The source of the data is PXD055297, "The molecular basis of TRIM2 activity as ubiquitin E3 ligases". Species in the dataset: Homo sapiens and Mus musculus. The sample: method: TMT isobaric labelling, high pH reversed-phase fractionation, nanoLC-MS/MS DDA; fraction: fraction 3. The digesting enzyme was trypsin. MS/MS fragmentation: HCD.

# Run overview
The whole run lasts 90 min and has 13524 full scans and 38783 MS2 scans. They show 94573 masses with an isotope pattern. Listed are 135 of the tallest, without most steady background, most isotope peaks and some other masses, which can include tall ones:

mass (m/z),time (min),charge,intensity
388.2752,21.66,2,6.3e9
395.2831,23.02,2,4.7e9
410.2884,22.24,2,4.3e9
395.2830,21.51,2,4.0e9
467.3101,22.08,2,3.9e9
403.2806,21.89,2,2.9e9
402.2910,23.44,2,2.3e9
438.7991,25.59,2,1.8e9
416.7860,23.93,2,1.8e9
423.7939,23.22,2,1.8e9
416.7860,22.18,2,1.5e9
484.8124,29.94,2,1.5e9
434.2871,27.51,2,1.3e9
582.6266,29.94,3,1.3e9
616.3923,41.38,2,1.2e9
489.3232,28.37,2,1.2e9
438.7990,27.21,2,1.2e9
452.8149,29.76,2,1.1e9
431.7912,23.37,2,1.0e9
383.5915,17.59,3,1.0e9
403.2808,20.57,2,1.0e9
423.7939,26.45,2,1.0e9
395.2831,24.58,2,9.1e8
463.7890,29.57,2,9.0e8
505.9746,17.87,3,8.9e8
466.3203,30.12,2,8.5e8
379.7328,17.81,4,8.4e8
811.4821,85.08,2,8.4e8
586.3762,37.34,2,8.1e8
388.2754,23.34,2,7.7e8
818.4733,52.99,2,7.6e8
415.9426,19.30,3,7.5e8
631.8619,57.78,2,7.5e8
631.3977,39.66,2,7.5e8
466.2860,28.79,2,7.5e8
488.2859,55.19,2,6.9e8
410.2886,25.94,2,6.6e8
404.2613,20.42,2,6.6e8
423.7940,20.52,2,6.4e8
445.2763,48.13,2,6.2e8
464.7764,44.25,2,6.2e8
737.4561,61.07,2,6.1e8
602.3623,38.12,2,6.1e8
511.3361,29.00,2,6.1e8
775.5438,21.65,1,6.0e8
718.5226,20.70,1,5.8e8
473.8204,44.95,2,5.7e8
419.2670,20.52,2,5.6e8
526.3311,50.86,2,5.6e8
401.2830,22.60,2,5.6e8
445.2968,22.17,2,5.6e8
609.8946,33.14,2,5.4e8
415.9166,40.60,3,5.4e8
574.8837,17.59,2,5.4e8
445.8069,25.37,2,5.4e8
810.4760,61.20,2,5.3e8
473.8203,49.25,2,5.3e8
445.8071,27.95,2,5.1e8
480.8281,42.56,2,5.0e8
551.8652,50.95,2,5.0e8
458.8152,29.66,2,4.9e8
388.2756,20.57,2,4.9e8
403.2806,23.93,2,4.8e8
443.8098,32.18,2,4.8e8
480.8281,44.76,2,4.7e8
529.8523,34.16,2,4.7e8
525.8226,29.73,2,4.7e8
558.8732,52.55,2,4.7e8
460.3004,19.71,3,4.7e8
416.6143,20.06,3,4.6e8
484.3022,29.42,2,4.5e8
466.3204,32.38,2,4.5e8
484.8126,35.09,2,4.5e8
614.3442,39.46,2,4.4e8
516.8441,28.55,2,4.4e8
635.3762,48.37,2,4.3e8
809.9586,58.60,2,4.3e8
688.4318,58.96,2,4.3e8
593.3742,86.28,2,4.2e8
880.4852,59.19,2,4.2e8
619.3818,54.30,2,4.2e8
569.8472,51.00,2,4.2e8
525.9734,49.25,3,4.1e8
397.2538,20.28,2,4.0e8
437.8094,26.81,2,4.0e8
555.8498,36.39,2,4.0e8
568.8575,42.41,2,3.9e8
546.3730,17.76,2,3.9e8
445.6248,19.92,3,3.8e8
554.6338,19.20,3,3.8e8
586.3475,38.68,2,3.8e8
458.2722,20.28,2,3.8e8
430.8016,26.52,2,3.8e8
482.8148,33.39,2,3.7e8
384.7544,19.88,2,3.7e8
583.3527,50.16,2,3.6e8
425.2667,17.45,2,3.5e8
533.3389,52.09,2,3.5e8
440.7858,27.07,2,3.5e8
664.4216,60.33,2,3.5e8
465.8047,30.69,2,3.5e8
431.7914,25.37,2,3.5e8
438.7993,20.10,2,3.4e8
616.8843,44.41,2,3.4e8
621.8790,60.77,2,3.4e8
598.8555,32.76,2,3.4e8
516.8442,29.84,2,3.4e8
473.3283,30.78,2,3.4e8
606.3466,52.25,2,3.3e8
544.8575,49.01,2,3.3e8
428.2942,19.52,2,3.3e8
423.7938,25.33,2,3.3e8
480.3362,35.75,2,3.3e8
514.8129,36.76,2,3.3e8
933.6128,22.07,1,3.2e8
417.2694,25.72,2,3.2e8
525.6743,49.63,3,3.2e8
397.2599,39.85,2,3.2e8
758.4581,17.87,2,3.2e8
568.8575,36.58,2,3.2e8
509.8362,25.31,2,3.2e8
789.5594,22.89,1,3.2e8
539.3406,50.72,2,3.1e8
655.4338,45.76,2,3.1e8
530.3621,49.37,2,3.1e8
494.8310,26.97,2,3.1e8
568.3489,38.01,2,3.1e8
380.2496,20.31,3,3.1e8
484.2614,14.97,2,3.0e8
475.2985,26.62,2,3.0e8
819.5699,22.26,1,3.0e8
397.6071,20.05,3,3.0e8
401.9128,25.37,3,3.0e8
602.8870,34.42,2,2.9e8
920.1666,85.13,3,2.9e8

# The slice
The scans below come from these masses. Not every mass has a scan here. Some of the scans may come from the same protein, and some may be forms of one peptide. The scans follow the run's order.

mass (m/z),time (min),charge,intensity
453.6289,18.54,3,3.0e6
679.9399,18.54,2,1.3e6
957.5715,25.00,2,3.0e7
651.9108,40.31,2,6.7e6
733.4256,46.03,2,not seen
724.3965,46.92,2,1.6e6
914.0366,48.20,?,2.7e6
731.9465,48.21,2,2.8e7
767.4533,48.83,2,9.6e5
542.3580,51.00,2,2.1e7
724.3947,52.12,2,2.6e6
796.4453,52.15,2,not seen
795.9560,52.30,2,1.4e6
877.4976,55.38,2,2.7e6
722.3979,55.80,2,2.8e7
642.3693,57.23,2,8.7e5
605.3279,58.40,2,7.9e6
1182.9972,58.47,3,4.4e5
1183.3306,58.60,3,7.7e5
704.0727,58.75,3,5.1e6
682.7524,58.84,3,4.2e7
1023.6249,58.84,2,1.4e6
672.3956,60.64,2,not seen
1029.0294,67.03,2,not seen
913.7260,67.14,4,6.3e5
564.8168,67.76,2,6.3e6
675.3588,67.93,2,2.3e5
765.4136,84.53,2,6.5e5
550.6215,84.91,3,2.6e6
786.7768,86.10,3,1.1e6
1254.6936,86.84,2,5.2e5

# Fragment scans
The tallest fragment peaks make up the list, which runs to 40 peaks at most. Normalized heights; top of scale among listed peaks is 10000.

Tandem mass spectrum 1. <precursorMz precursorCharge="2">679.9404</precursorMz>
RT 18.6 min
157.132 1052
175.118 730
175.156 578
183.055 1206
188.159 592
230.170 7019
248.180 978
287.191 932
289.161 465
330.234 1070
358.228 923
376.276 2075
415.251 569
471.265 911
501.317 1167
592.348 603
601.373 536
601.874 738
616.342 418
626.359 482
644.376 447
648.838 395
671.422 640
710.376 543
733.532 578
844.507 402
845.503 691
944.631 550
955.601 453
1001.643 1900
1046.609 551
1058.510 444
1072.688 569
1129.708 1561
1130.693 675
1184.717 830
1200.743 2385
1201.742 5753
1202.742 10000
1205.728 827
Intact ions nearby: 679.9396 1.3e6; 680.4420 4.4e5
Best hit: [TMT6plex]-GAGPNK[TMT6plex]K[TMT6plex]
Conf.: high, 98%
Source protein: Spermatid perinuclear RNA-binding protein (Strbp, Q91WM1)
Peak identities: 230.170 = whole tag, 287.191 = b(1), 330.234 = a(2), 358.228 = b(2), 376.276 = y(1), 415.251 = b(3), 671.422 = p-NH3 2+, 733.532 = y(2), 944.631 = y(4), 1001.643 = y(5), 1072.688 = y(6)

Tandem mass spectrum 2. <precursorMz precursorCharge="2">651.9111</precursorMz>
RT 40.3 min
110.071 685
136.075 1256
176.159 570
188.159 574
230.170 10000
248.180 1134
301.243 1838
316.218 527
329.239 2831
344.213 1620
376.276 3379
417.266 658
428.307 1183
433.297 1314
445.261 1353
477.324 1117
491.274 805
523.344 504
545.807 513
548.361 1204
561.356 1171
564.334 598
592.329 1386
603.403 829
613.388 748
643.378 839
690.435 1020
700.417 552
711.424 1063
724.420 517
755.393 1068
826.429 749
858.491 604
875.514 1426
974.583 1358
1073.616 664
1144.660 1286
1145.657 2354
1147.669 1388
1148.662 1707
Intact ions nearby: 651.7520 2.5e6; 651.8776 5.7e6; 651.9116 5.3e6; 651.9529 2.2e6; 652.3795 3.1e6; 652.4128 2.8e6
Best hit: [TMT6plex]-VVGQSGLGK[TMT6plex]
Conf.: high, 99%
Source protein: Septin-9 (Septin9, Q80UG5) (or a close relative)
Peak identities: 230.170 = whole tag, 301.243 = a(1), 329.239 = b(1), 376.276 = y(1), 428.307 = b(2), 433.297 = y(2), 603.403 = y(4), 613.388 = b(4), 690.435 = y(5), 700.417 = b(5), 858.491 = y(7)-NH3, 875.514 = y(7), 974.583 = y(8)

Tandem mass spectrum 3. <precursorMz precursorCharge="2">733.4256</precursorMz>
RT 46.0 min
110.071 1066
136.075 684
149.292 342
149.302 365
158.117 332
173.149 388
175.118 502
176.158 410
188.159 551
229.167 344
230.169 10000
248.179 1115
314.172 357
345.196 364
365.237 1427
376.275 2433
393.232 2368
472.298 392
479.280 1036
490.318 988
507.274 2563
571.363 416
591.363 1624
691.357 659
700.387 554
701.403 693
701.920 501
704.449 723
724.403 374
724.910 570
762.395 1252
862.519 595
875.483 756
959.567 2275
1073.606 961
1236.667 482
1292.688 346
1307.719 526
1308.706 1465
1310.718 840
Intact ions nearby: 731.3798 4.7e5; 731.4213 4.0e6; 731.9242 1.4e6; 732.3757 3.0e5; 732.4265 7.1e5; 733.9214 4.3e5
Best hit: [TMT6plex]-YNPSALTNK[TMT6plex]
Conf.: high, 99%
Source protein: Intraflagellar transport protein 88 homolog (Ift88, Q61371)
Peak identities: 136.075 = imm(Y), 230.169 = whole tag, 365.237 = a(1), 376.275 = y(1), 393.232 = b(1), 479.280 = a(2), 490.318 = y(2), 507.274 = b(2), 591.363 = y(3), 691.357 = b(4), 704.449 = y(4), 724.910 = p-NH3 2+, 762.395 = b(5), 862.519 = y(6), 875.483 = b(6), 959.567 = y(7), 1073.606 = y(8)

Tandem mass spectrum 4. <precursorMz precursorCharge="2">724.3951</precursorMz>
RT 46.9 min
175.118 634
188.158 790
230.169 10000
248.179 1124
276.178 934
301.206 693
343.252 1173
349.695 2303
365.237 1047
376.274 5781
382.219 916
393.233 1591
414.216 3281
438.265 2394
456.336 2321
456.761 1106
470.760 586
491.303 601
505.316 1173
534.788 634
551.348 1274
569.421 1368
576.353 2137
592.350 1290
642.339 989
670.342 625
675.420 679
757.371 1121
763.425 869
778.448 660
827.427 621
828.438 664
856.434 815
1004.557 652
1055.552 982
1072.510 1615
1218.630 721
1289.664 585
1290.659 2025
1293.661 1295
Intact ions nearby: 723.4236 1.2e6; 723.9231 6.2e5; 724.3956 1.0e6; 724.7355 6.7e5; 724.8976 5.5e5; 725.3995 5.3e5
Best hit: [TMT6plex]-YSW[Trp->Kynurenin]SVTDK[TMT6plex]
Conf.: fairly high, 90%
Source protein: Spermatid perinuclear RNA-binding protein (Strbp, Q91WM1)
Peak identities: 230.169 = whole tag, 365.237 = a(1), 376.274 = y(1), 393.233 = b(1), 491.303 = y(2), 592.350 = y(3), 642.339 = a(3), 670.342 = b(3), 757.371 = b(4), 778.448 = y(5), 828.438 = a(5), 856.434 = b(5), 1055.552 = y(7), 1072.510 = b(7)

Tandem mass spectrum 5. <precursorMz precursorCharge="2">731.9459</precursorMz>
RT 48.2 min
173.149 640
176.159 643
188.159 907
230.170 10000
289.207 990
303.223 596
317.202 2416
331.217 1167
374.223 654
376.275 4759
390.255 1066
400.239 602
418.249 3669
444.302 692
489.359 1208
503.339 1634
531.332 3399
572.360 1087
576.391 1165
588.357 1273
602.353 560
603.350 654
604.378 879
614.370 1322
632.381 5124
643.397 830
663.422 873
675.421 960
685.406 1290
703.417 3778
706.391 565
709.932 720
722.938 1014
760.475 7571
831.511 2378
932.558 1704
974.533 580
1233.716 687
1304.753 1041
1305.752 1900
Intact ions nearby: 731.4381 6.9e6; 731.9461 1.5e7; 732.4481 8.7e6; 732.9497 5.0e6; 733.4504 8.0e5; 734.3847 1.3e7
Best hit: [TMT6plex]-STLTAPSSLK[TMT6plex]
Conf.: high, 99%
Source protein: SEC24 homolog B, COPII coat complex component (Sec24b, Q80ZX0)
Peak identities: 230.170 = whole tag, 289.207 = a(1), 317.202 = b(1), 376.275 = y(1), 390.255 = a(2), 400.239 = b(2)-H2O, 418.249 = b(2), 489.359 = y(2), 503.339 = a(3), 531.332 = b(3), 576.391 = y(3), 614.370 = b(4)-H2O, 632.381 = b(4), 663.422 = y(4), 675.421 = a(5), 685.406 = b(5)-H2O, 703.417 = b(5), 722.938 = p-H2O 2+, 760.475 = y(5), 831.511 = y(6), 932.558 = y(7), 974.533 = b(8)

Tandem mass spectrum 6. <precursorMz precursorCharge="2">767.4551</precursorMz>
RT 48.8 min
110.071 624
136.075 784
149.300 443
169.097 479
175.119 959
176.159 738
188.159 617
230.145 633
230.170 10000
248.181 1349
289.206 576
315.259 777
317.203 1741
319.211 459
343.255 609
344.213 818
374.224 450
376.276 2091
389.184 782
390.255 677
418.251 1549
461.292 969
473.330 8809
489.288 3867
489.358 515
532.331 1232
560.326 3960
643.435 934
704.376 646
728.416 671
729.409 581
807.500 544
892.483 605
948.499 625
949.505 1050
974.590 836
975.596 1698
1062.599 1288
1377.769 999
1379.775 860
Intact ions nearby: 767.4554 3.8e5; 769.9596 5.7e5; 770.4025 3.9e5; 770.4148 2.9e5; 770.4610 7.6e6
Best hit: [TMT6plex]-STAAPAYGLPK[TMT6plex]
Conf.: high, 99%
Source protein: Spermatid perinuclear RNA-binding protein (Strbp, Q91WM1)
Peak identities: 136.075 = imm(Y), 169.097 = internal-AP, 230.170 = whole tag, 289.206 = a(1), 317.203 = b(1), 376.276 = y(1), 389.184 = internal-PAYG, 390.255 = a(2), 418.251 = b(2), 461.292 = a(3), 473.330 = y(2), 489.288 = b(3), 532.331 = a(4), 560.326 = b(4), 643.435 = y(4), 728.416 = b(6), 948.499 = b(8), 974.590 = y(7)

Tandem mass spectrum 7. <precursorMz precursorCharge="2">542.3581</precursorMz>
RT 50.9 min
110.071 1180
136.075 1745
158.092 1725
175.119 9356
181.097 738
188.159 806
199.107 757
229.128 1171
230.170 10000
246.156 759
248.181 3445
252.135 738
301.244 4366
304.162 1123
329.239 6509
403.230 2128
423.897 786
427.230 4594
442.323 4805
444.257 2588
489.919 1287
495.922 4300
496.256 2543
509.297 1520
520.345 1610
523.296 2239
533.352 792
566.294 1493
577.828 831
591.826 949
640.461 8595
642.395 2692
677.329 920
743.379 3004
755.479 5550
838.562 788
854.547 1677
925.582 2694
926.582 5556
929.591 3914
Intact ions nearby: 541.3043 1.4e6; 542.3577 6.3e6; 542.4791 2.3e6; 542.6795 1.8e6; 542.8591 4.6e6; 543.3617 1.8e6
Best hit: [TMT6plex]-VIVVPTAR
Conf.: fairly high, 95%
Source protein: Isoleucine--tRNA ligase, mitochondrial (Iars2, Q8BIJ6)
Peak identities: 158.092 = y(1)-NH3, 175.119 = y(1), 181.097 = internal-PT-H2O, 199.107 = internal-PT, 229.128 = y(2)-NH3, 230.170 = whole tag, 246.156 = y(2), 301.244 = a(1), 329.239 = b(1), 427.230 = y(4)-NH3, 442.323 = b(2), 444.257 = y(4), 533.352 = p-H2O 2+, 640.461 = b(4), 642.395 = y(6), 755.479 = y(7), 838.562 = b(6)

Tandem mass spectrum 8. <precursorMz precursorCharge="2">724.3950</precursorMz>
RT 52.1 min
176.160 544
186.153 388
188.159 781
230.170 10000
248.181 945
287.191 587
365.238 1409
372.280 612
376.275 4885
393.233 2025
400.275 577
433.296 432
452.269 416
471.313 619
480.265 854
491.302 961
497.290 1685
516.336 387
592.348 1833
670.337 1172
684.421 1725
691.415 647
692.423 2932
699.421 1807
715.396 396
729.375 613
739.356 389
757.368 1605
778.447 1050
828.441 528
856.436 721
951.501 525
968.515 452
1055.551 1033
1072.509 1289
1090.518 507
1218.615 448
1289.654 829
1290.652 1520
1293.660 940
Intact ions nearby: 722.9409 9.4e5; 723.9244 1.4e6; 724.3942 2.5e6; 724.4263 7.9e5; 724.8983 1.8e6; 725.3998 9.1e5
Same precursor as scan 4, but 5 min later. The peaks in common include scan 4's b(4), b(5), b(7), y(1), y(2), y(3), y(5) and y(7).
Best hit: [TMT6plex]-YSW[Trp->Kynurenin]SVTDK[TMT6plex]
Conf.: fairly high, 90%
Source protein: Spermatid perinuclear RNA-binding protein (Strbp, Q91WM1)
Peak identities: 230.170 = whole tag, 365.238 = a(1), 376.275 = y(1), 393.233 = b(1), 452.269 = a(2), 480.265 = b(2), 491.302 = y(2), 592.348 = y(3), 670.337 = b(3), 691.415 = y(4), 729.375 = a(4), 739.356 = b(4)-H2O, 757.368 = b(4), 778.447 = y(5), 828.441 = a(5), 856.436 = b(5), 951.501 = y(6)-NH3, 968.515 = y(6), 1055.551 = y(7), 1072.509 = b(7)

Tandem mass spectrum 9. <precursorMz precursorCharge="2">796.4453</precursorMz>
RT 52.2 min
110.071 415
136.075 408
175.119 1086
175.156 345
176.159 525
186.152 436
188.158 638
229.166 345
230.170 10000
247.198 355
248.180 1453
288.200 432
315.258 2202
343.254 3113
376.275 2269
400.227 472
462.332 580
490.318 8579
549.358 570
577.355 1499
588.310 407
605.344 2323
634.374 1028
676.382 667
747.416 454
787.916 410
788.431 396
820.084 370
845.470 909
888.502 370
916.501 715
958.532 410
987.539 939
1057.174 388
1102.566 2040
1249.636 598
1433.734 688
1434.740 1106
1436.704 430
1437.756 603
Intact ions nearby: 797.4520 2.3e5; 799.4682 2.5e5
Best hit: [TMT6plex]-LFSGPNAAN[Deamidated]NK[TMT6plex]
Conf.: medium, 65%
Could also be: [TMT6plex]-LFSGPNAANN[Deamidated]K[TMT6plex], very low, 30%
The fragments leave the site open.
Source protein: Spermatid perinuclear RNA-binding protein (Strbp, Q91WM1)
Peak identities, taking the likeliest candidate: 230.170 = whole tag, 315.258 = a(1), 343.254 = b(1), 376.275 = y(1), 462.332 = a(2), 490.318 = b(2), 549.358 = a(3), 577.355 = b(3), 588.310 = y(3)-NH3, 605.344 = y(3), 634.374 = b(4), 676.382 = y(4), 747.416 = y(5), 845.470 = b(6), 916.501 = b(7), 987.539 = b(8), 1102.566 = b(9), 1249.636 = y(10)

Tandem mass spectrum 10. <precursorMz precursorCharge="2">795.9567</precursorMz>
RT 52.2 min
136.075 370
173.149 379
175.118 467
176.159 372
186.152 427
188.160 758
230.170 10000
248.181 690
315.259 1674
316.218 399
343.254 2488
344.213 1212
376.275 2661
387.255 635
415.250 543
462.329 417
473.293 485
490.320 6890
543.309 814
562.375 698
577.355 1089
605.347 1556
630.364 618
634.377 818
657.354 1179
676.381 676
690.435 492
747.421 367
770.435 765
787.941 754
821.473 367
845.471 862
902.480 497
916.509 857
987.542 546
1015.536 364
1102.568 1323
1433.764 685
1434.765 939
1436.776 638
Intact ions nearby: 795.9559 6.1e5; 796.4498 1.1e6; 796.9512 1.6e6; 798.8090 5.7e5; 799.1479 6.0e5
Best hit: [TMT6plex]-LFSGPNAANNK[TMT6plex]
Conf.: high, 99%
Source protein: Spermatid perinuclear RNA-binding protein (Strbp, Q91WM1)
Peak identities: 230.170 = whole tag, 315.259 = a(1), 343.254 = b(1), 376.275 = y(1), 462.329 = a(2), 473.293 = y(2)-NH3, 490.320 = b(2), 577.355 = b(3), 634.377 = b(4), 845.471 = b(6), 916.509 = b(7), 987.542 = b(8)

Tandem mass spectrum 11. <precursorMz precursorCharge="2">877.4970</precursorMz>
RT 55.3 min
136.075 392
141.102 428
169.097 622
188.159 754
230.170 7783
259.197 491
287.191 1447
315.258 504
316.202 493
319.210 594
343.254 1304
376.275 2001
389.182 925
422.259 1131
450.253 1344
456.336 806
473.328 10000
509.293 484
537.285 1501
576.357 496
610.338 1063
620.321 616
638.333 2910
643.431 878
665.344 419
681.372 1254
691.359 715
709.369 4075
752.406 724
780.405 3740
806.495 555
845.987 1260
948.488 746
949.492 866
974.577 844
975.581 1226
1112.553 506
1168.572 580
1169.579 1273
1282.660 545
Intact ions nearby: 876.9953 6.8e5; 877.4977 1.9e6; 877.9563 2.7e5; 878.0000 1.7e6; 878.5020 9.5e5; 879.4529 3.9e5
Relative to scan 6, this peptide measures about 220.08 Da heavier. The peaks in common include scan 6's y(1), y(2), y(4) and y(7). Shifted by that mass: scan 6's b(1) to 537.285 (b(3) here), b(2) to 638.333 (b(4) here), b(3) to 709.369 (b(5) here), b(4) to 780.405 (b(6) here), b(6) to 948.488 (b(8) here).
Best hit: [TMT6plex]-GYSTAAPAYGLPK[TMT6plex]
Conf.: high, 99%
Source protein: Spermatid perinuclear RNA-binding protein (Strbp, Q91WM1)
Peak identities: 136.075 = imm(Y), 141.102 = internal-AP-CO, 169.097 = internal-AP, 230.170 = whole tag, 259.197 = a(1), 287.191 = b(1), 376.275 = y(1), 389.182 = internal-PAYG, 422.259 = a(2), 450.253 = b(2), 473.328 = y(2), 509.293 = a(3), 537.285 = b(3), 610.338 = a(4), 620.321 = b(4)-H2O, 638.333 = b(4), 643.431 = y(4), 681.372 = a(5), 691.359 = b(5)-H2O, 709.369 = b(5), 780.405 = b(6), 806.495 = y(5), 948.488 = b(8), 949.492 = b(8) isotope, 974.577 = y(7), 1168.572 = b(10)

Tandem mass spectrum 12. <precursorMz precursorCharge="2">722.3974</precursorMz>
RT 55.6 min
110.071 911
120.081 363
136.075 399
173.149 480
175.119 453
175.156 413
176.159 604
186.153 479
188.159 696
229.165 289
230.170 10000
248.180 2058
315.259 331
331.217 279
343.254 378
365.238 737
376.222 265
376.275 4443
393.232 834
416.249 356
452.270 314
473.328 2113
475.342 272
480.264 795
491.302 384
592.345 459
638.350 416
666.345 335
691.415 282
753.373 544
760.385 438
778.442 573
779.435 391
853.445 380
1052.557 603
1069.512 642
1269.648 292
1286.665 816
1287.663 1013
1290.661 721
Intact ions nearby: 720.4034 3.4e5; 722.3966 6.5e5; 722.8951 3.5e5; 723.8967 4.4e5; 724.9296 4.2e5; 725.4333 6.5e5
Compared with scan 8, the neutral mass is about 4.00 Da lighter. The peaks in common include that scan's b(1), b(2), y(1), y(2), y(3), y(4) and y(5). Shifted by that mass: scan 8's b(3) to 666.345, b(4) to 753.373.
Best hit: [TMT6plex]-YSWSVTDK[TMT6plex]
Conf.: high, 99%
Source protein: Spermatid perinuclear RNA-binding protein (Strbp, Q91WM1)
Peak identities: 136.075 = imm(Y), 230.170 = whole tag, 365.238 = a(1), 376.275 = y(1), 393.232 = b(1), 452.270 = a(2), 480.264 = b(2), 491.302 = y(2), 592.345 = y(3), 638.350 = a(3), 666.345 = b(3), 691.415 = y(4), 753.373 = b(4), 778.442 = y(5)

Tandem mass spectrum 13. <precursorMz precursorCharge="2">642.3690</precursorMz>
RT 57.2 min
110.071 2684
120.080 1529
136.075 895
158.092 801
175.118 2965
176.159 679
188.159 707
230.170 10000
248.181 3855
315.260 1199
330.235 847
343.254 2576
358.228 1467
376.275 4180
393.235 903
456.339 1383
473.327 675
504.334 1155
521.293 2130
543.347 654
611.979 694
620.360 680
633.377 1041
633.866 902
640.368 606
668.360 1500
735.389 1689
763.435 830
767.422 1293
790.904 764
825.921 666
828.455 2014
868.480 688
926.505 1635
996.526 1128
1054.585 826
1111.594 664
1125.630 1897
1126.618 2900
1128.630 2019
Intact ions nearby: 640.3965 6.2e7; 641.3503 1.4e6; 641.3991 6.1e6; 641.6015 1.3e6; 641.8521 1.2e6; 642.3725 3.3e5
Best hit: [TMT6plex]-QYFVTAGLR
Conf.: high, 99%
Source protein: WD repeat-containing protein 76 (Wdr76, A6PWY4)
Peak identities: 120.080 = imm(F), 136.075 = imm(Y), 158.092 = y(1)-NH3, 175.118 = y(1), 230.170 = whole tag, 330.235 = a(1), 358.228 = b(1), 521.293 = b(2), 633.866 = p-NH3 2+, 640.368 = a(3), 668.360 = b(3), 763.435 = y(7), 767.422 = b(4), 868.480 = b(5), 926.505 = y(8), 996.526 = b(7)

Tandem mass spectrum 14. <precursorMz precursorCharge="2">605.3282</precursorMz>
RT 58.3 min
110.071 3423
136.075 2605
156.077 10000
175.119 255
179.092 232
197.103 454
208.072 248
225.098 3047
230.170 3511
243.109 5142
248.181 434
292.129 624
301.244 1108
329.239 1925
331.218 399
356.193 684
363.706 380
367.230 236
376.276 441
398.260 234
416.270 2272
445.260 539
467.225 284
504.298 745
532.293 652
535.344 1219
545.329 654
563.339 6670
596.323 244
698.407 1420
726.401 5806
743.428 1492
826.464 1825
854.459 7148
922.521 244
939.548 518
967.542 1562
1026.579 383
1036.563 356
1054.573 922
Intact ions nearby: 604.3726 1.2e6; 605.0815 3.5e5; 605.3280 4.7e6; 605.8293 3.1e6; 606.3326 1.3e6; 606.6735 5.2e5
Best hit: [TMT6plex]-VSFYQLSH
Conf.: high, 99%
Source protein: Sarcoplasmic/endoplasmic reticulum calcium ATPase 2 (Atp2a2, O55143)
Peak identities: 110.071 = imm(H), 136.075 = imm(Y), 156.077 = y(1), 225.098 = y(2)-H2O, 230.170 = whole tag, 243.109 = y(2), 292.129 = internal-YQ, 301.244 = a(1), 329.239 = b(1), 356.193 = y(3), 398.260 = b(2)-H2O, 416.270 = b(2), 467.225 = y(4)-NH3, 535.344 = a(3), 545.329 = b(3)-H2O, 563.339 = b(3), 596.323 = p-H2O 2+, 698.407 = a(4), 726.401 = b(4), 826.464 = a(5), 854.459 = b(5), 939.548 = a(6), 967.542 = b(6), 1026.579 = a(7), 1036.563 = b(7)-H2O, 1054.573 = b(7)

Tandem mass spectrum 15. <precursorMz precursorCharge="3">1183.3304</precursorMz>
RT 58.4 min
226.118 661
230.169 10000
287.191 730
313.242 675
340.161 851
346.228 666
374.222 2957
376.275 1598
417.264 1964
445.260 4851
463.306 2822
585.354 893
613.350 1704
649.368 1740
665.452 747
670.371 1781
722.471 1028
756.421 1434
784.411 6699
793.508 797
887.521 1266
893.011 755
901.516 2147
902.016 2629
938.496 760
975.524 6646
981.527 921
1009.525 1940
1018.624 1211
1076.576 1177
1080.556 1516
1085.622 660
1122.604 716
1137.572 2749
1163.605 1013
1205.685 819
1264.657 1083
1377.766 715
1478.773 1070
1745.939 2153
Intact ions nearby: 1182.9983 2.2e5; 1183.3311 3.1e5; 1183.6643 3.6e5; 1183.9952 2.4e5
Best hit: [TMT6plex]-GSAPAGNPGAAGPPLK[TMT6plex]PAVTLTSTPTQGESK[TMT6plex] selected as M+1
Conf.: high, 99%
Source protein: Chromodomain-helicase-DNA-binding protein 8 (Chd8, Q09XV5)
Peak identities: 226.118 = internal-PAG, 230.169 = whole tag, 287.191 = b(1), 340.161 = internal-PAGN, 346.228 = a(2), 374.222 = b(2), 376.275 = y(1), 417.264 = a(3), 445.260 = b(3), 463.306 = y(2), 585.354 = a(5), 613.350 = b(5), 649.368 = y(4), 665.452 = internal-PPLK[TMT6plex], 670.371 = b(6), 756.421 = a(7), 784.411 = b(7), 893.011 = b(16)-NH3 2+, 901.516 = b(16) 2+, 902.016 = b(16) 2+ isotope, 938.496 = b(9), 975.524 = y(7), 981.527 = a(10), 1009.525 = b(10), 1076.576 = y(8), 1080.556 = b(11), 1085.622 = b(20) 2+, 1137.572 = b(12), 1163.605 = y(9), 1205.685 = y(19) 2+, 1264.657 = y(10), 1478.773 = y(12), 1745.939 = y(15)

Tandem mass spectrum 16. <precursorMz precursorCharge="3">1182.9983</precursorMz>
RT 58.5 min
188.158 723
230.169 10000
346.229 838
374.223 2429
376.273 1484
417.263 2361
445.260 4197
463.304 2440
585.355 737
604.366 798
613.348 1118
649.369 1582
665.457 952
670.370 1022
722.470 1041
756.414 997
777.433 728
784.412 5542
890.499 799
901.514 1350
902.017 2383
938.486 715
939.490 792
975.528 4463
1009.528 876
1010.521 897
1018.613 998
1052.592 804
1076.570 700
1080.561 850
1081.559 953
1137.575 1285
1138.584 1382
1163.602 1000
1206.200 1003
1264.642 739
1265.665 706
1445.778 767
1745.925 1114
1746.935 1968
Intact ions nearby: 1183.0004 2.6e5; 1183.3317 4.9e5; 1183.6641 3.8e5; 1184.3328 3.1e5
Best hit: [TMT6plex]-GSAPAGNPGAAGPPLK[TMT6plex]PAVTLTSTPTQGESK[TMT6plex]
Conf.: high, 99%
Source protein: Chromodomain-helicase-DNA-binding protein 8 (Chd8, Q09XV5)
Peak identities: 230.169 = whole tag, 346.229 = a(2), 374.223 = b(2), 376.273 = y(1), 417.263 = a(3), 445.260 = b(3), 463.304 = y(2), 585.355 = a(5), 613.348 = b(5), 649.369 = y(4), 665.457 = internal-PPLK[TMT6plex], 670.370 = b(6), 756.414 = a(7), 777.433 = y(5), 784.412 = b(7), 901.514 = b(16) 2+, 902.017 = b(16) 2+ isotope, 938.486 = b(9), 939.490 = b(9) isotope, 975.528 = y(7), 1009.528 = b(10), 1076.570 = y(8), 1080.561 = b(11), 1081.559 = b(11) isotope, 1137.575 = b(12), 1138.584 = b(12) isotope, 1163.602 = y(9), 1264.642 = y(10), 1745.925 = y(15), 1746.935 = y(15) isotope

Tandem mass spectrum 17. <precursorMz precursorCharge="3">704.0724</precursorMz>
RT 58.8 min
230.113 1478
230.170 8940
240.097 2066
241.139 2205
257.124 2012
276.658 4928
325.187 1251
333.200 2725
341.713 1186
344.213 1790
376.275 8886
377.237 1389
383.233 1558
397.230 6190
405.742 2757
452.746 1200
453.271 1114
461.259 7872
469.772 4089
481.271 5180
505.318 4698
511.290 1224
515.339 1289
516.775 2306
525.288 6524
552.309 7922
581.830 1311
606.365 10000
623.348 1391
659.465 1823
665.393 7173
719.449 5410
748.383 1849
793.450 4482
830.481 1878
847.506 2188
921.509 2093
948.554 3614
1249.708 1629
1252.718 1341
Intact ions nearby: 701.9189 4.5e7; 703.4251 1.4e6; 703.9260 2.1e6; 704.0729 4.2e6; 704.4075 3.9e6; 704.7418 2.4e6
Best hit: [TMT6plex]-NHALQQQLTQLTEK[TMT6plex]
Conf.: high, 99%
Source protein: Early endosome antigen 1 (Eea1, Q8BL66)
Peak identities: 230.113 = internal-TQ, 230.170 = whole tag, 241.139 = b(2) 2+, 257.124 = internal-QQ, 276.658 = b(3) 2+, 333.200 = b(4) 2+, 344.213 = b(1), 376.275 = y(1), 397.230 = b(5) 2+, 452.746 = b(6)-NH3 2+, 461.259 = b(6) 2+, 481.271 = b(2), 505.318 = y(2), 516.775 = b(7)-NH3 2+, 525.288 = b(7) 2+, 552.309 = b(3), 581.830 = b(8) 2+, 606.365 = y(3), 623.348 = b(9)-H2O 2+, 665.393 = b(4), 719.449 = y(4), 793.450 = b(5), 830.481 = y(5)-NH3, 847.506 = y(5), 921.509 = b(6), 948.554 = y(6)

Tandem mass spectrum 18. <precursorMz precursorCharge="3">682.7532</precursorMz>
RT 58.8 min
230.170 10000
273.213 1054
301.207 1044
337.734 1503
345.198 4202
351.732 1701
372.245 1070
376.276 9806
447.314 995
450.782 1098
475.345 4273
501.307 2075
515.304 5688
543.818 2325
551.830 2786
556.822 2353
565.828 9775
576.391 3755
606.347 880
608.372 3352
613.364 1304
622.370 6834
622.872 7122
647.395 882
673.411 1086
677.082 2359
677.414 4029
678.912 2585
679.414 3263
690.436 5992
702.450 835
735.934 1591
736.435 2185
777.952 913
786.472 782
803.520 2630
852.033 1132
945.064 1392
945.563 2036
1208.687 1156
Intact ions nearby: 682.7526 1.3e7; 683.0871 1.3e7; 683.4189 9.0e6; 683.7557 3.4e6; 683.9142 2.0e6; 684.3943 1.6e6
Best hit: [TMT6plex]-DK[TMT6plex]PTETLLNTVK[TMT6plex]
Conf.: high, 99%
Source protein: Spermatid perinuclear RNA-binding protein (Strbp, Q91WM1)
Peak identities: 230.170 = whole tag, 345.198 = b(1), 351.732 = b(2) 2+, 376.276 = y(1), 450.782 = b(4) 2+, 475.345 = y(2), 515.304 = b(5) 2+, 556.822 = b(6)-H2O 2+, 565.828 = b(6) 2+, 576.391 = y(3), 613.364 = b(7)-H2O 2+, 622.370 = b(7) 2+, 622.872 = b(7) 2+ isotope, 673.411 = y(4)-NH3, 677.082 = p-NH3 3+, 677.414 = p-NH3 3+ isotope, 678.912 = b(8) 2+, 679.414 = b(8) 2+ isotope, 690.436 = y(4), 702.450 = b(2), 735.934 = b(9) 2+, 736.435 = b(9) 2+ isotope, 803.520 = y(5)

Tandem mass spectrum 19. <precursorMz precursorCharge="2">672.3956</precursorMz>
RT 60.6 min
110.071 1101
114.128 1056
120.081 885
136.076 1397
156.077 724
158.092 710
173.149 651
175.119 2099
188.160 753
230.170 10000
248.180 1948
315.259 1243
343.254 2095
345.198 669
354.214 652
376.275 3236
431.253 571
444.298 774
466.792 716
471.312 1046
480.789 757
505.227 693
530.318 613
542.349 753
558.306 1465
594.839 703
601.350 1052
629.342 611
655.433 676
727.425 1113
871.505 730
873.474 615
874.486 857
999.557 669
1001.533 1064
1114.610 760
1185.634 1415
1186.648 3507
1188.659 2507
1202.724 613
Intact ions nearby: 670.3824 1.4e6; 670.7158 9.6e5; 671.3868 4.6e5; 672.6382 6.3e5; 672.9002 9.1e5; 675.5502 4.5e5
Best hit: [TMT6plex]-LQALSEQLGR
Conf.: high, 99%
Source protein: Ran-binding protein 10 (Ranbp10, Q6VN19)
Peak identities: 158.092 = y(1)-NH3, 175.119 = y(1), 230.170 = whole tag, 315.259 = a(1), 343.254 = b(1), 471.312 = b(2), 542.349 = b(3), 655.433 = b(4), 871.505 = b(6), 873.474 = y(8), 999.557 = b(7), 1001.533 = y(9)

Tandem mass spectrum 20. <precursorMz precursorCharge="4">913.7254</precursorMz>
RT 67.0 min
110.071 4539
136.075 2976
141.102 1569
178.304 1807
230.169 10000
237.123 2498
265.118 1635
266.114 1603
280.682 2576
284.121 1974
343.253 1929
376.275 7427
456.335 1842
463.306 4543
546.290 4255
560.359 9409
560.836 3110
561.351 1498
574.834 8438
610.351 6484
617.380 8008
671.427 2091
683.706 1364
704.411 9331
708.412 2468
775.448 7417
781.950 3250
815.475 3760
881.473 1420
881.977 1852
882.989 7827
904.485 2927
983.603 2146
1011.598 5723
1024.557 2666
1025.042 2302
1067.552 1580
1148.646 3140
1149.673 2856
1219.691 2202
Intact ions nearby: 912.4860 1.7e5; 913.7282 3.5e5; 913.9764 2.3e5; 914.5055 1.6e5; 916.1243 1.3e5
Best hit: [TMT6plex]-LLSQSGPVHAPVFTM[Oxidation]SVDVDGTTYEASGPSK[TMT6plex]
Conf.: high, 99%
Source protein: Spermatid perinuclear RNA-binding protein (Strbp, Q91WM1)
Peak identities: 110.071 = imm(H), 136.075 = imm(Y), 230.169 = whole tag, 237.123 = internal-TY-CO, 265.118 = internal-TY, 280.682 = y(3) 2+, 343.253 = b(1), 376.275 = y(1), 456.335 = b(2), 463.306 = y(2), 560.359 = y(3), 574.834 = b(9) 2+, 610.351 = b(10) 2+, 617.380 = y(4), 671.427 = b(4), 704.411 = y(5), 708.412 = b(12) 2+, 775.448 = y(6), 781.950 = b(13) 2+, 815.475 = b(6), 904.485 = y(7), 983.603 = a(8), 1011.598 = b(8), 1067.552 = y(8), 1148.646 = b(9), 1219.691 = b(10)

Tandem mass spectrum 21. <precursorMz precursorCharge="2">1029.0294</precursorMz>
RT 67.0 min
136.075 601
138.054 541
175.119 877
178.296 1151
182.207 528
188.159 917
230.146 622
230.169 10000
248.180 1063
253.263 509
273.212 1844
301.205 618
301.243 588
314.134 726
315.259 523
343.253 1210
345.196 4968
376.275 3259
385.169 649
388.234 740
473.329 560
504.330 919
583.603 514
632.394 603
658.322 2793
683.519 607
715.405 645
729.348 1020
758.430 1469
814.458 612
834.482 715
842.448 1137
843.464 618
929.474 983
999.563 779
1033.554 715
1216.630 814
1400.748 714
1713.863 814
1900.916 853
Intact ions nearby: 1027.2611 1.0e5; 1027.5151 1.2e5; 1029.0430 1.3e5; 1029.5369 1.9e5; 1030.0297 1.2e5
Best hit: [TMT6plex]-DPTDALSYMTTQQK[TMT6plex]
Conf.: fairly high, 90%
Source protein: Spermatid perinuclear RNA-binding protein (Strbp, Q91WM1)
Peak identities: 136.075 = imm(Y), 230.169 = whole tag, 314.134 = internal-PTD, 345.196 = b(1), 376.275 = y(1), 385.169 = internal-PTDA, 504.330 = y(2), 632.394 = y(3), 658.322 = b(4), 729.348 = b(5), 834.482 = y(5), 842.448 = b(6), 929.474 = b(7)

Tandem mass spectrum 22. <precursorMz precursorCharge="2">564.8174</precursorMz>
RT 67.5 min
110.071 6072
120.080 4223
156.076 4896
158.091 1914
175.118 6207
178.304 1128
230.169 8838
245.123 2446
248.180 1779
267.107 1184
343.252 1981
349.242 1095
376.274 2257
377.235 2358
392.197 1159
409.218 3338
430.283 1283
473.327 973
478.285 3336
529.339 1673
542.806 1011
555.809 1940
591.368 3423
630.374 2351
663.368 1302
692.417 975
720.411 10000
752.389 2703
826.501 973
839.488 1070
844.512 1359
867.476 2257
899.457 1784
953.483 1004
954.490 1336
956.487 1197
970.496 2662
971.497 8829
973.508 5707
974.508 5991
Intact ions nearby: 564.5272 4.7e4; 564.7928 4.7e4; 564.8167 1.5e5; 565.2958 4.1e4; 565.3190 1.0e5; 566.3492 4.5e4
Best hit: [TMT6plex]-FTLEFSR
Conf.: high, 99%
Source protein: Sarcoplasmic/endoplasmic reticulum calcium ATPase 2 (Atp2a2, O55143) (or a close relative)
Peak identities: 120.080 = imm(F), 158.091 = y(1)-NH3, 175.118 = y(1), 230.169 = whole tag, 245.123 = y(2)-NH3, 349.242 = a(1), 377.235 = b(1), 409.218 = y(3), 478.285 = b(2), 555.809 = p-H2O 2+, 591.368 = b(3), 692.417 = a(4), 720.411 = b(4), 752.389 = y(6), 867.476 = b(5)

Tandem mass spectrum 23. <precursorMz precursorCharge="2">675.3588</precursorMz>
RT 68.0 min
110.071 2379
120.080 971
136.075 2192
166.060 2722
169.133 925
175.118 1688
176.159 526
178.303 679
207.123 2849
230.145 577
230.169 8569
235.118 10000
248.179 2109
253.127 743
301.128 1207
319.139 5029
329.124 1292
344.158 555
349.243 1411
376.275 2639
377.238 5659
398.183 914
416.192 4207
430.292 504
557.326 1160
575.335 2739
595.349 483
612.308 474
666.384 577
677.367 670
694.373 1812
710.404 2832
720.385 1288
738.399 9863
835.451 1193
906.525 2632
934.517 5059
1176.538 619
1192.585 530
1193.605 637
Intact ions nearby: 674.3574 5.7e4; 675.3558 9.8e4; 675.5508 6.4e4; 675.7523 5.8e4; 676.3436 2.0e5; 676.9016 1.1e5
Best hit: [TMT6plex]-FPTYPVPHY
Conf.: high, 99%
Source protein: Spermatid perinuclear RNA-binding protein (Strbp, Q91WM1)
Peak identities: 110.071 = imm(H), 120.080 = imm(F), 136.075 = imm(Y), 207.123 = internal-PH-CO, 230.169 = whole tag, 235.118 = internal-PH, 301.128 = y(2)-H2O, 319.139 = y(2), 349.243 = a(1), 377.238 = b(1), 398.183 = y(3)-H2O, 416.192 = y(3), 557.326 = b(3)-H2O, 575.335 = b(3), 612.308 = y(5), 710.404 = a(4), 720.385 = b(4)-H2O, 738.399 = b(4), 835.451 = b(5), 906.525 = a(6), 934.517 = b(6)

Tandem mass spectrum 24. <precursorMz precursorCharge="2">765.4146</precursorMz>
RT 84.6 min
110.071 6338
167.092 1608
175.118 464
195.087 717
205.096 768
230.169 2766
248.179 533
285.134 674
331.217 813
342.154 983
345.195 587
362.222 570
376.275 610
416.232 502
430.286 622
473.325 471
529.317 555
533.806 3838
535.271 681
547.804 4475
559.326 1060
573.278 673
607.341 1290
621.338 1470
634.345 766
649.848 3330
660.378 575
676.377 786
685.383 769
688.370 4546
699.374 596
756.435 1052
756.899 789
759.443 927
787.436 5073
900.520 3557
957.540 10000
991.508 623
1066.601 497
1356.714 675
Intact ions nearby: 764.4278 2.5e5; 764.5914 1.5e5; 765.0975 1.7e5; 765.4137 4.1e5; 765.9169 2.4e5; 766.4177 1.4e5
Best hit: [TMT6plex]-TVEEVLGHFGVN
Conf.: high, 99%
Source protein: Sarcoplasmic/endoplasmic reticulum calcium ATPase 2 (Atp2a2, O55143)
Peak identities: 110.071 = imm(H), 167.092 = internal-GH-CO, 195.087 = internal-GH, 205.096 = internal-FG, 230.169 = whole tag, 285.134 = internal-HF, 331.217 = b(1), 342.154 = internal-GHF, 430.286 = b(2), 547.804 = b(8) 2+, 559.326 = b(3), 573.278 = y(5), 621.338 = b(9) 2+, 649.848 = b(10) 2+, 660.378 = a(4), 688.370 = b(4), 756.899 = p-NH3 2+, 759.443 = a(5), 787.436 = b(5), 900.520 = b(6), 957.540 = b(7)

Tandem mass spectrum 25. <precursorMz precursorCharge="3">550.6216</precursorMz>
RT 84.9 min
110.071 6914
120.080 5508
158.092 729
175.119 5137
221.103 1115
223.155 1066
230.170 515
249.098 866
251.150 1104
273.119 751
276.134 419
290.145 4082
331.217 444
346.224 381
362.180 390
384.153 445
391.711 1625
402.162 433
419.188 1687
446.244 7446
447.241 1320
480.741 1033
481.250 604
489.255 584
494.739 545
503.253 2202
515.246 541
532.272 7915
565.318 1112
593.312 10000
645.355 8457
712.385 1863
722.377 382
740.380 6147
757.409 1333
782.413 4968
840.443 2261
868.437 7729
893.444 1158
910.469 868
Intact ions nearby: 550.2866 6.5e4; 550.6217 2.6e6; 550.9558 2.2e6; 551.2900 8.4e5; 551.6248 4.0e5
Best hit: [TMT6plex]-TDFFQHLLEDR
Conf.: high, 99%
Source protein: SEC24 homolog B, COPII coat complex component (Sec24b, Q80ZX0)
Peak identities: 110.071 = imm(H), 120.080 = imm(F), 158.092 = y(1)-NH3, 175.119 = y(1), 223.155 = internal-HL-CO, 230.170 = whole tag, 251.150 = internal-HL, 273.119 = y(2)-NH3, 276.134 = internal-FQ, 290.145 = y(2), 331.217 = b(1), 391.711 = y(6) 2+, 402.162 = y(3)-NH3, 419.188 = y(3), 446.244 = b(2), 494.739 = b(6)-NH3 2+, 503.253 = b(6) 2+, 515.246 = y(4)-NH3, 532.272 = y(4), 565.318 = a(3), 593.312 = b(3), 645.355 = y(5), 712.385 = a(4), 740.380 = b(4), 782.413 = y(6), 840.443 = a(5), 868.437 = b(5), 893.444 = y(7)-NH3, 910.469 = y(7)

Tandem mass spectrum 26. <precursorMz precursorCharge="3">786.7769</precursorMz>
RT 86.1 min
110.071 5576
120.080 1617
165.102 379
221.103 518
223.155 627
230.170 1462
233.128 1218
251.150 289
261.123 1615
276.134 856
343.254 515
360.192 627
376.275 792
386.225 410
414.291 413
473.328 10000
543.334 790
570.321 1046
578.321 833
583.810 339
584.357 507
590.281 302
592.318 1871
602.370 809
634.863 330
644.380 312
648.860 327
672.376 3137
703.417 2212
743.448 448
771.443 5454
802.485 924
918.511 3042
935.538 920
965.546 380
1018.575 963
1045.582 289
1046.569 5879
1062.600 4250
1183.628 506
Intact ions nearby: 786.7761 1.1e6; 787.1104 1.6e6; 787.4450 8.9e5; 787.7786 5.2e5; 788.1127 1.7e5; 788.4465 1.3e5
Best hit: [TMT6plex]-LAEEVFQHIPYVTEPK[TMT6plex]
Conf.: high, 99%
Source protein: Isoleucine--tRNA ligase, mitochondrial (Iars2, Q8BIJ6)
Peak identities: 110.071 = imm(H), 120.080 = imm(F), 223.155 = internal-HI-CO, 230.170 = whole tag, 233.128 = internal-PY-CO, 251.150 = internal-HI, 261.123 = internal-PY, 276.134 = internal-FQ, 343.254 = b(1), 360.192 = internal-PYV, 376.275 = y(1), 414.291 = b(2), 473.328 = y(2), 543.334 = b(3), 583.810 = b(8)-NH3 2+, 584.357 = y(3)-H2O, 590.281 = internal-PYVTE, 592.318 = b(8) 2+, 602.370 = y(3), 644.380 = a(4), 648.860 = b(9) 2+, 672.376 = b(4), 703.417 = y(4), 743.448 = a(5), 771.443 = b(5), 802.485 = y(5), 918.511 = b(6), 965.546 = y(6), 1018.575 = a(7), 1045.582 = y(7)-NH3, 1046.569 = b(7), 1062.600 = y(7), 1183.628 = b(8)

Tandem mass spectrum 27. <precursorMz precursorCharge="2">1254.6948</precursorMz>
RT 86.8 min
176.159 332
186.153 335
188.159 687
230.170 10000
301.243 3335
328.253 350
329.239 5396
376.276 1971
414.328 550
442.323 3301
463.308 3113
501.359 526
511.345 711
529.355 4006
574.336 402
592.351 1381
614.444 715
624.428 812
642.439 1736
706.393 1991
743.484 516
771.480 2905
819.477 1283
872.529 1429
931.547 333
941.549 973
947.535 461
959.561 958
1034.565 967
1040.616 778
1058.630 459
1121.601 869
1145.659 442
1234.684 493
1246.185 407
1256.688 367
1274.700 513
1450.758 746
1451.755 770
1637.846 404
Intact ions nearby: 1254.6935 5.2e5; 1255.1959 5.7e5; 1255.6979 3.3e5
Best hit: [TMT6plex]-VLSLETSVSELSSQLNESK[TMT6plex]
Conf.: high, 99%
Source protein: Early endosome antigen 1 (Eea1, Q8BL66)
Peak identities: 230.170 = whole tag, 301.243 = a(1), 329.239 = b(1), 376.276 = y(1), 414.328 = a(2), 442.323 = b(2), 463.308 = y(2), 501.359 = a(3), 511.345 = b(3)-H2O, 529.355 = b(3), 574.336 = y(3)-H2O, 592.351 = y(3), 614.444 = a(4), 624.428 = b(4)-H2O, 642.439 = b(4), 706.393 = y(4), 743.484 = a(5), 771.480 = b(5), 819.477 = y(5), 872.529 = b(6), 941.549 = b(7)-H2O, 947.535 = y(6), 959.561 = b(7), 1034.565 = y(7), 1040.616 = b(8)-H2O, 1058.630 = b(8), 1121.601 = y(8), 1145.659 = b(9), 1234.684 = y(9), 1246.185 = p-NH3 2+, 1256.688 = b(10)-H2O, 1274.700 = b(10), 1450.758 = y(11), 1451.755 = y(11) isotope

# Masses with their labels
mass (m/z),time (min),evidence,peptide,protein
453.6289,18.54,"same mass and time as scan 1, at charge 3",[TMT6plex]-GAGPNK[TMT6plex]K[TMT6plex],Strbp
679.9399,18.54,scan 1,[TMT6plex]-GAGPNK[TMT6plex]K[TMT6plex],Strbp
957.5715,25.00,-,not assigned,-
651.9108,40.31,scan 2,[TMT6plex]-VVGQSGLGK[TMT6plex],Septin9 (or a close relative)
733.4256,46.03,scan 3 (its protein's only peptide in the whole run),[TMT6plex]-YNPSALTNK[TMT6plex],Ift88 (rests on one peptide)
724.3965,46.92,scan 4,[TMT6plex]-YSW[Trp->Kynurenin]SVTDK[TMT6plex],Strbp
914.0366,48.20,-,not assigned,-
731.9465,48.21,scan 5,[TMT6plex]-STLTAPSSLK[TMT6plex],Sec24b
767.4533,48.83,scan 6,[TMT6plex]-STAAPAYGLPK[TMT6plex],Strbp
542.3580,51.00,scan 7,[TMT6plex]-VIVVPTAR,Iars2
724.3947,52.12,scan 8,[TMT6plex]-YSW[Trp->Kynurenin]SVTDK[TMT6plex],Strbp
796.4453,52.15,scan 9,[TMT6plex]-LFSGPNAAN[Deamidated]NK[TMT6plex] (site uncertain),Strbp
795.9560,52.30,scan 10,[TMT6plex]-LFSGPNAANNK[TMT6plex],Strbp
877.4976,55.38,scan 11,[TMT6plex]-GYSTAAPAYGLPK[TMT6plex],Strbp
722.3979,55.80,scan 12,[TMT6plex]-YSWSVTDK[TMT6plex],Strbp
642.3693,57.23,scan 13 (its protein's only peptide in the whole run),[TMT6plex]-QYFVTAGLR,Wdr76 (rests on one peptide)
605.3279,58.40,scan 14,[TMT6plex]-VSFYQLSH,Atp2a2
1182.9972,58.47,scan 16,[TMT6plex]-GSAPAGNPGAAGPPLK[TMT6plex]PAVTLTSTPTQGESK[TMT6plex],Chd8
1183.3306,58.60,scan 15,[TMT6plex]-GSAPAGNPGAAGPPLK[TMT6plex]PAVTLTSTPTQGESK[TMT6plex] selected as M+1,Chd8
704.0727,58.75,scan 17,[TMT6plex]-NHALQQQLTQLTEK[TMT6plex],Eea1
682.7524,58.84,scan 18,[TMT6plex]-DK[TMT6plex]PTETLLNTVK[TMT6plex],Strbp
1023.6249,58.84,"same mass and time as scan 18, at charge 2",[TMT6plex]-DK[TMT6plex]PTETLLNTVK[TMT6plex],Strbp
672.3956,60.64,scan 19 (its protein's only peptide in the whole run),[TMT6plex]-LQALSEQLGR,Ranbp10 (rests on one peptide)
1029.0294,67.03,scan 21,[TMT6plex]-DPTDALSYMTTQQK[TMT6plex],Strbp
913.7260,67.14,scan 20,[TMT6plex]-LLSQSGPVHAPVFTM[Oxidation]SVDVDGTTYEASGPSK[TMT6plex],Strbp
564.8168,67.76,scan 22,[TMT6plex]-FTLEFSR,Atp2a2 (or a close relative)
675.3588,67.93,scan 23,[TMT6plex]-FPTYPVPHY,Strbp
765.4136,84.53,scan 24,[TMT6plex]-TVEEVLGHFGVN,Atp2a2
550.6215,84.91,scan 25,[TMT6plex]-TDFFQHLLEDR,Sec24b
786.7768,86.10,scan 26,[TMT6plex]-LAEEVFQHIPYVTEPK[TMT6plex],Iars2
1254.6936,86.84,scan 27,[TMT6plex]-VLSLETSVSELSSQLNESK[TMT6plex],Eea1

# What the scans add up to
- Scans 1, 4, 6, 8, 9, 10, 11, 12, 18, 20, 21 and 23: 9 peptides of Spermatid perinuclear RNA-binding protein (Strbp, Q91WM1). These scans cover residues 111-122, 290-303, 340-347, 406-436, 554-560, 574-584, 639-651 and 661-669 of its 672 residues.
- Scans 5 and 25: 2 peptides of SEC24 homolog B, COPII coat complex component (Sec24b, Q80ZX0). These scans cover residues 1046-1055 and 1221-1231 of its 1251 residues.
- Scans 7 and 26: 2 peptides of Isoleucine--tRNA ligase, mitochondrial (Iars2, Q8BIJ6). These scans cover residues 841-856 and 977-984 of its 1012 residues.
- Scans 14, 22 and 24: 3 peptides of Sarcoplasmic/endoplasmic reticulum calcium ATPase 2 (Atp2a2, O55143). These scans cover residues 8-19, 483-489 and 864-871 of its 1044 residues. 1 of the peptides could also come from a close relative.
- Scans 17 and 27: 2 peptides of Early endosome antigen 1 (Eea1, Q8BL66). These scans cover residues 570-583 and 616-634 of its 1411 residues.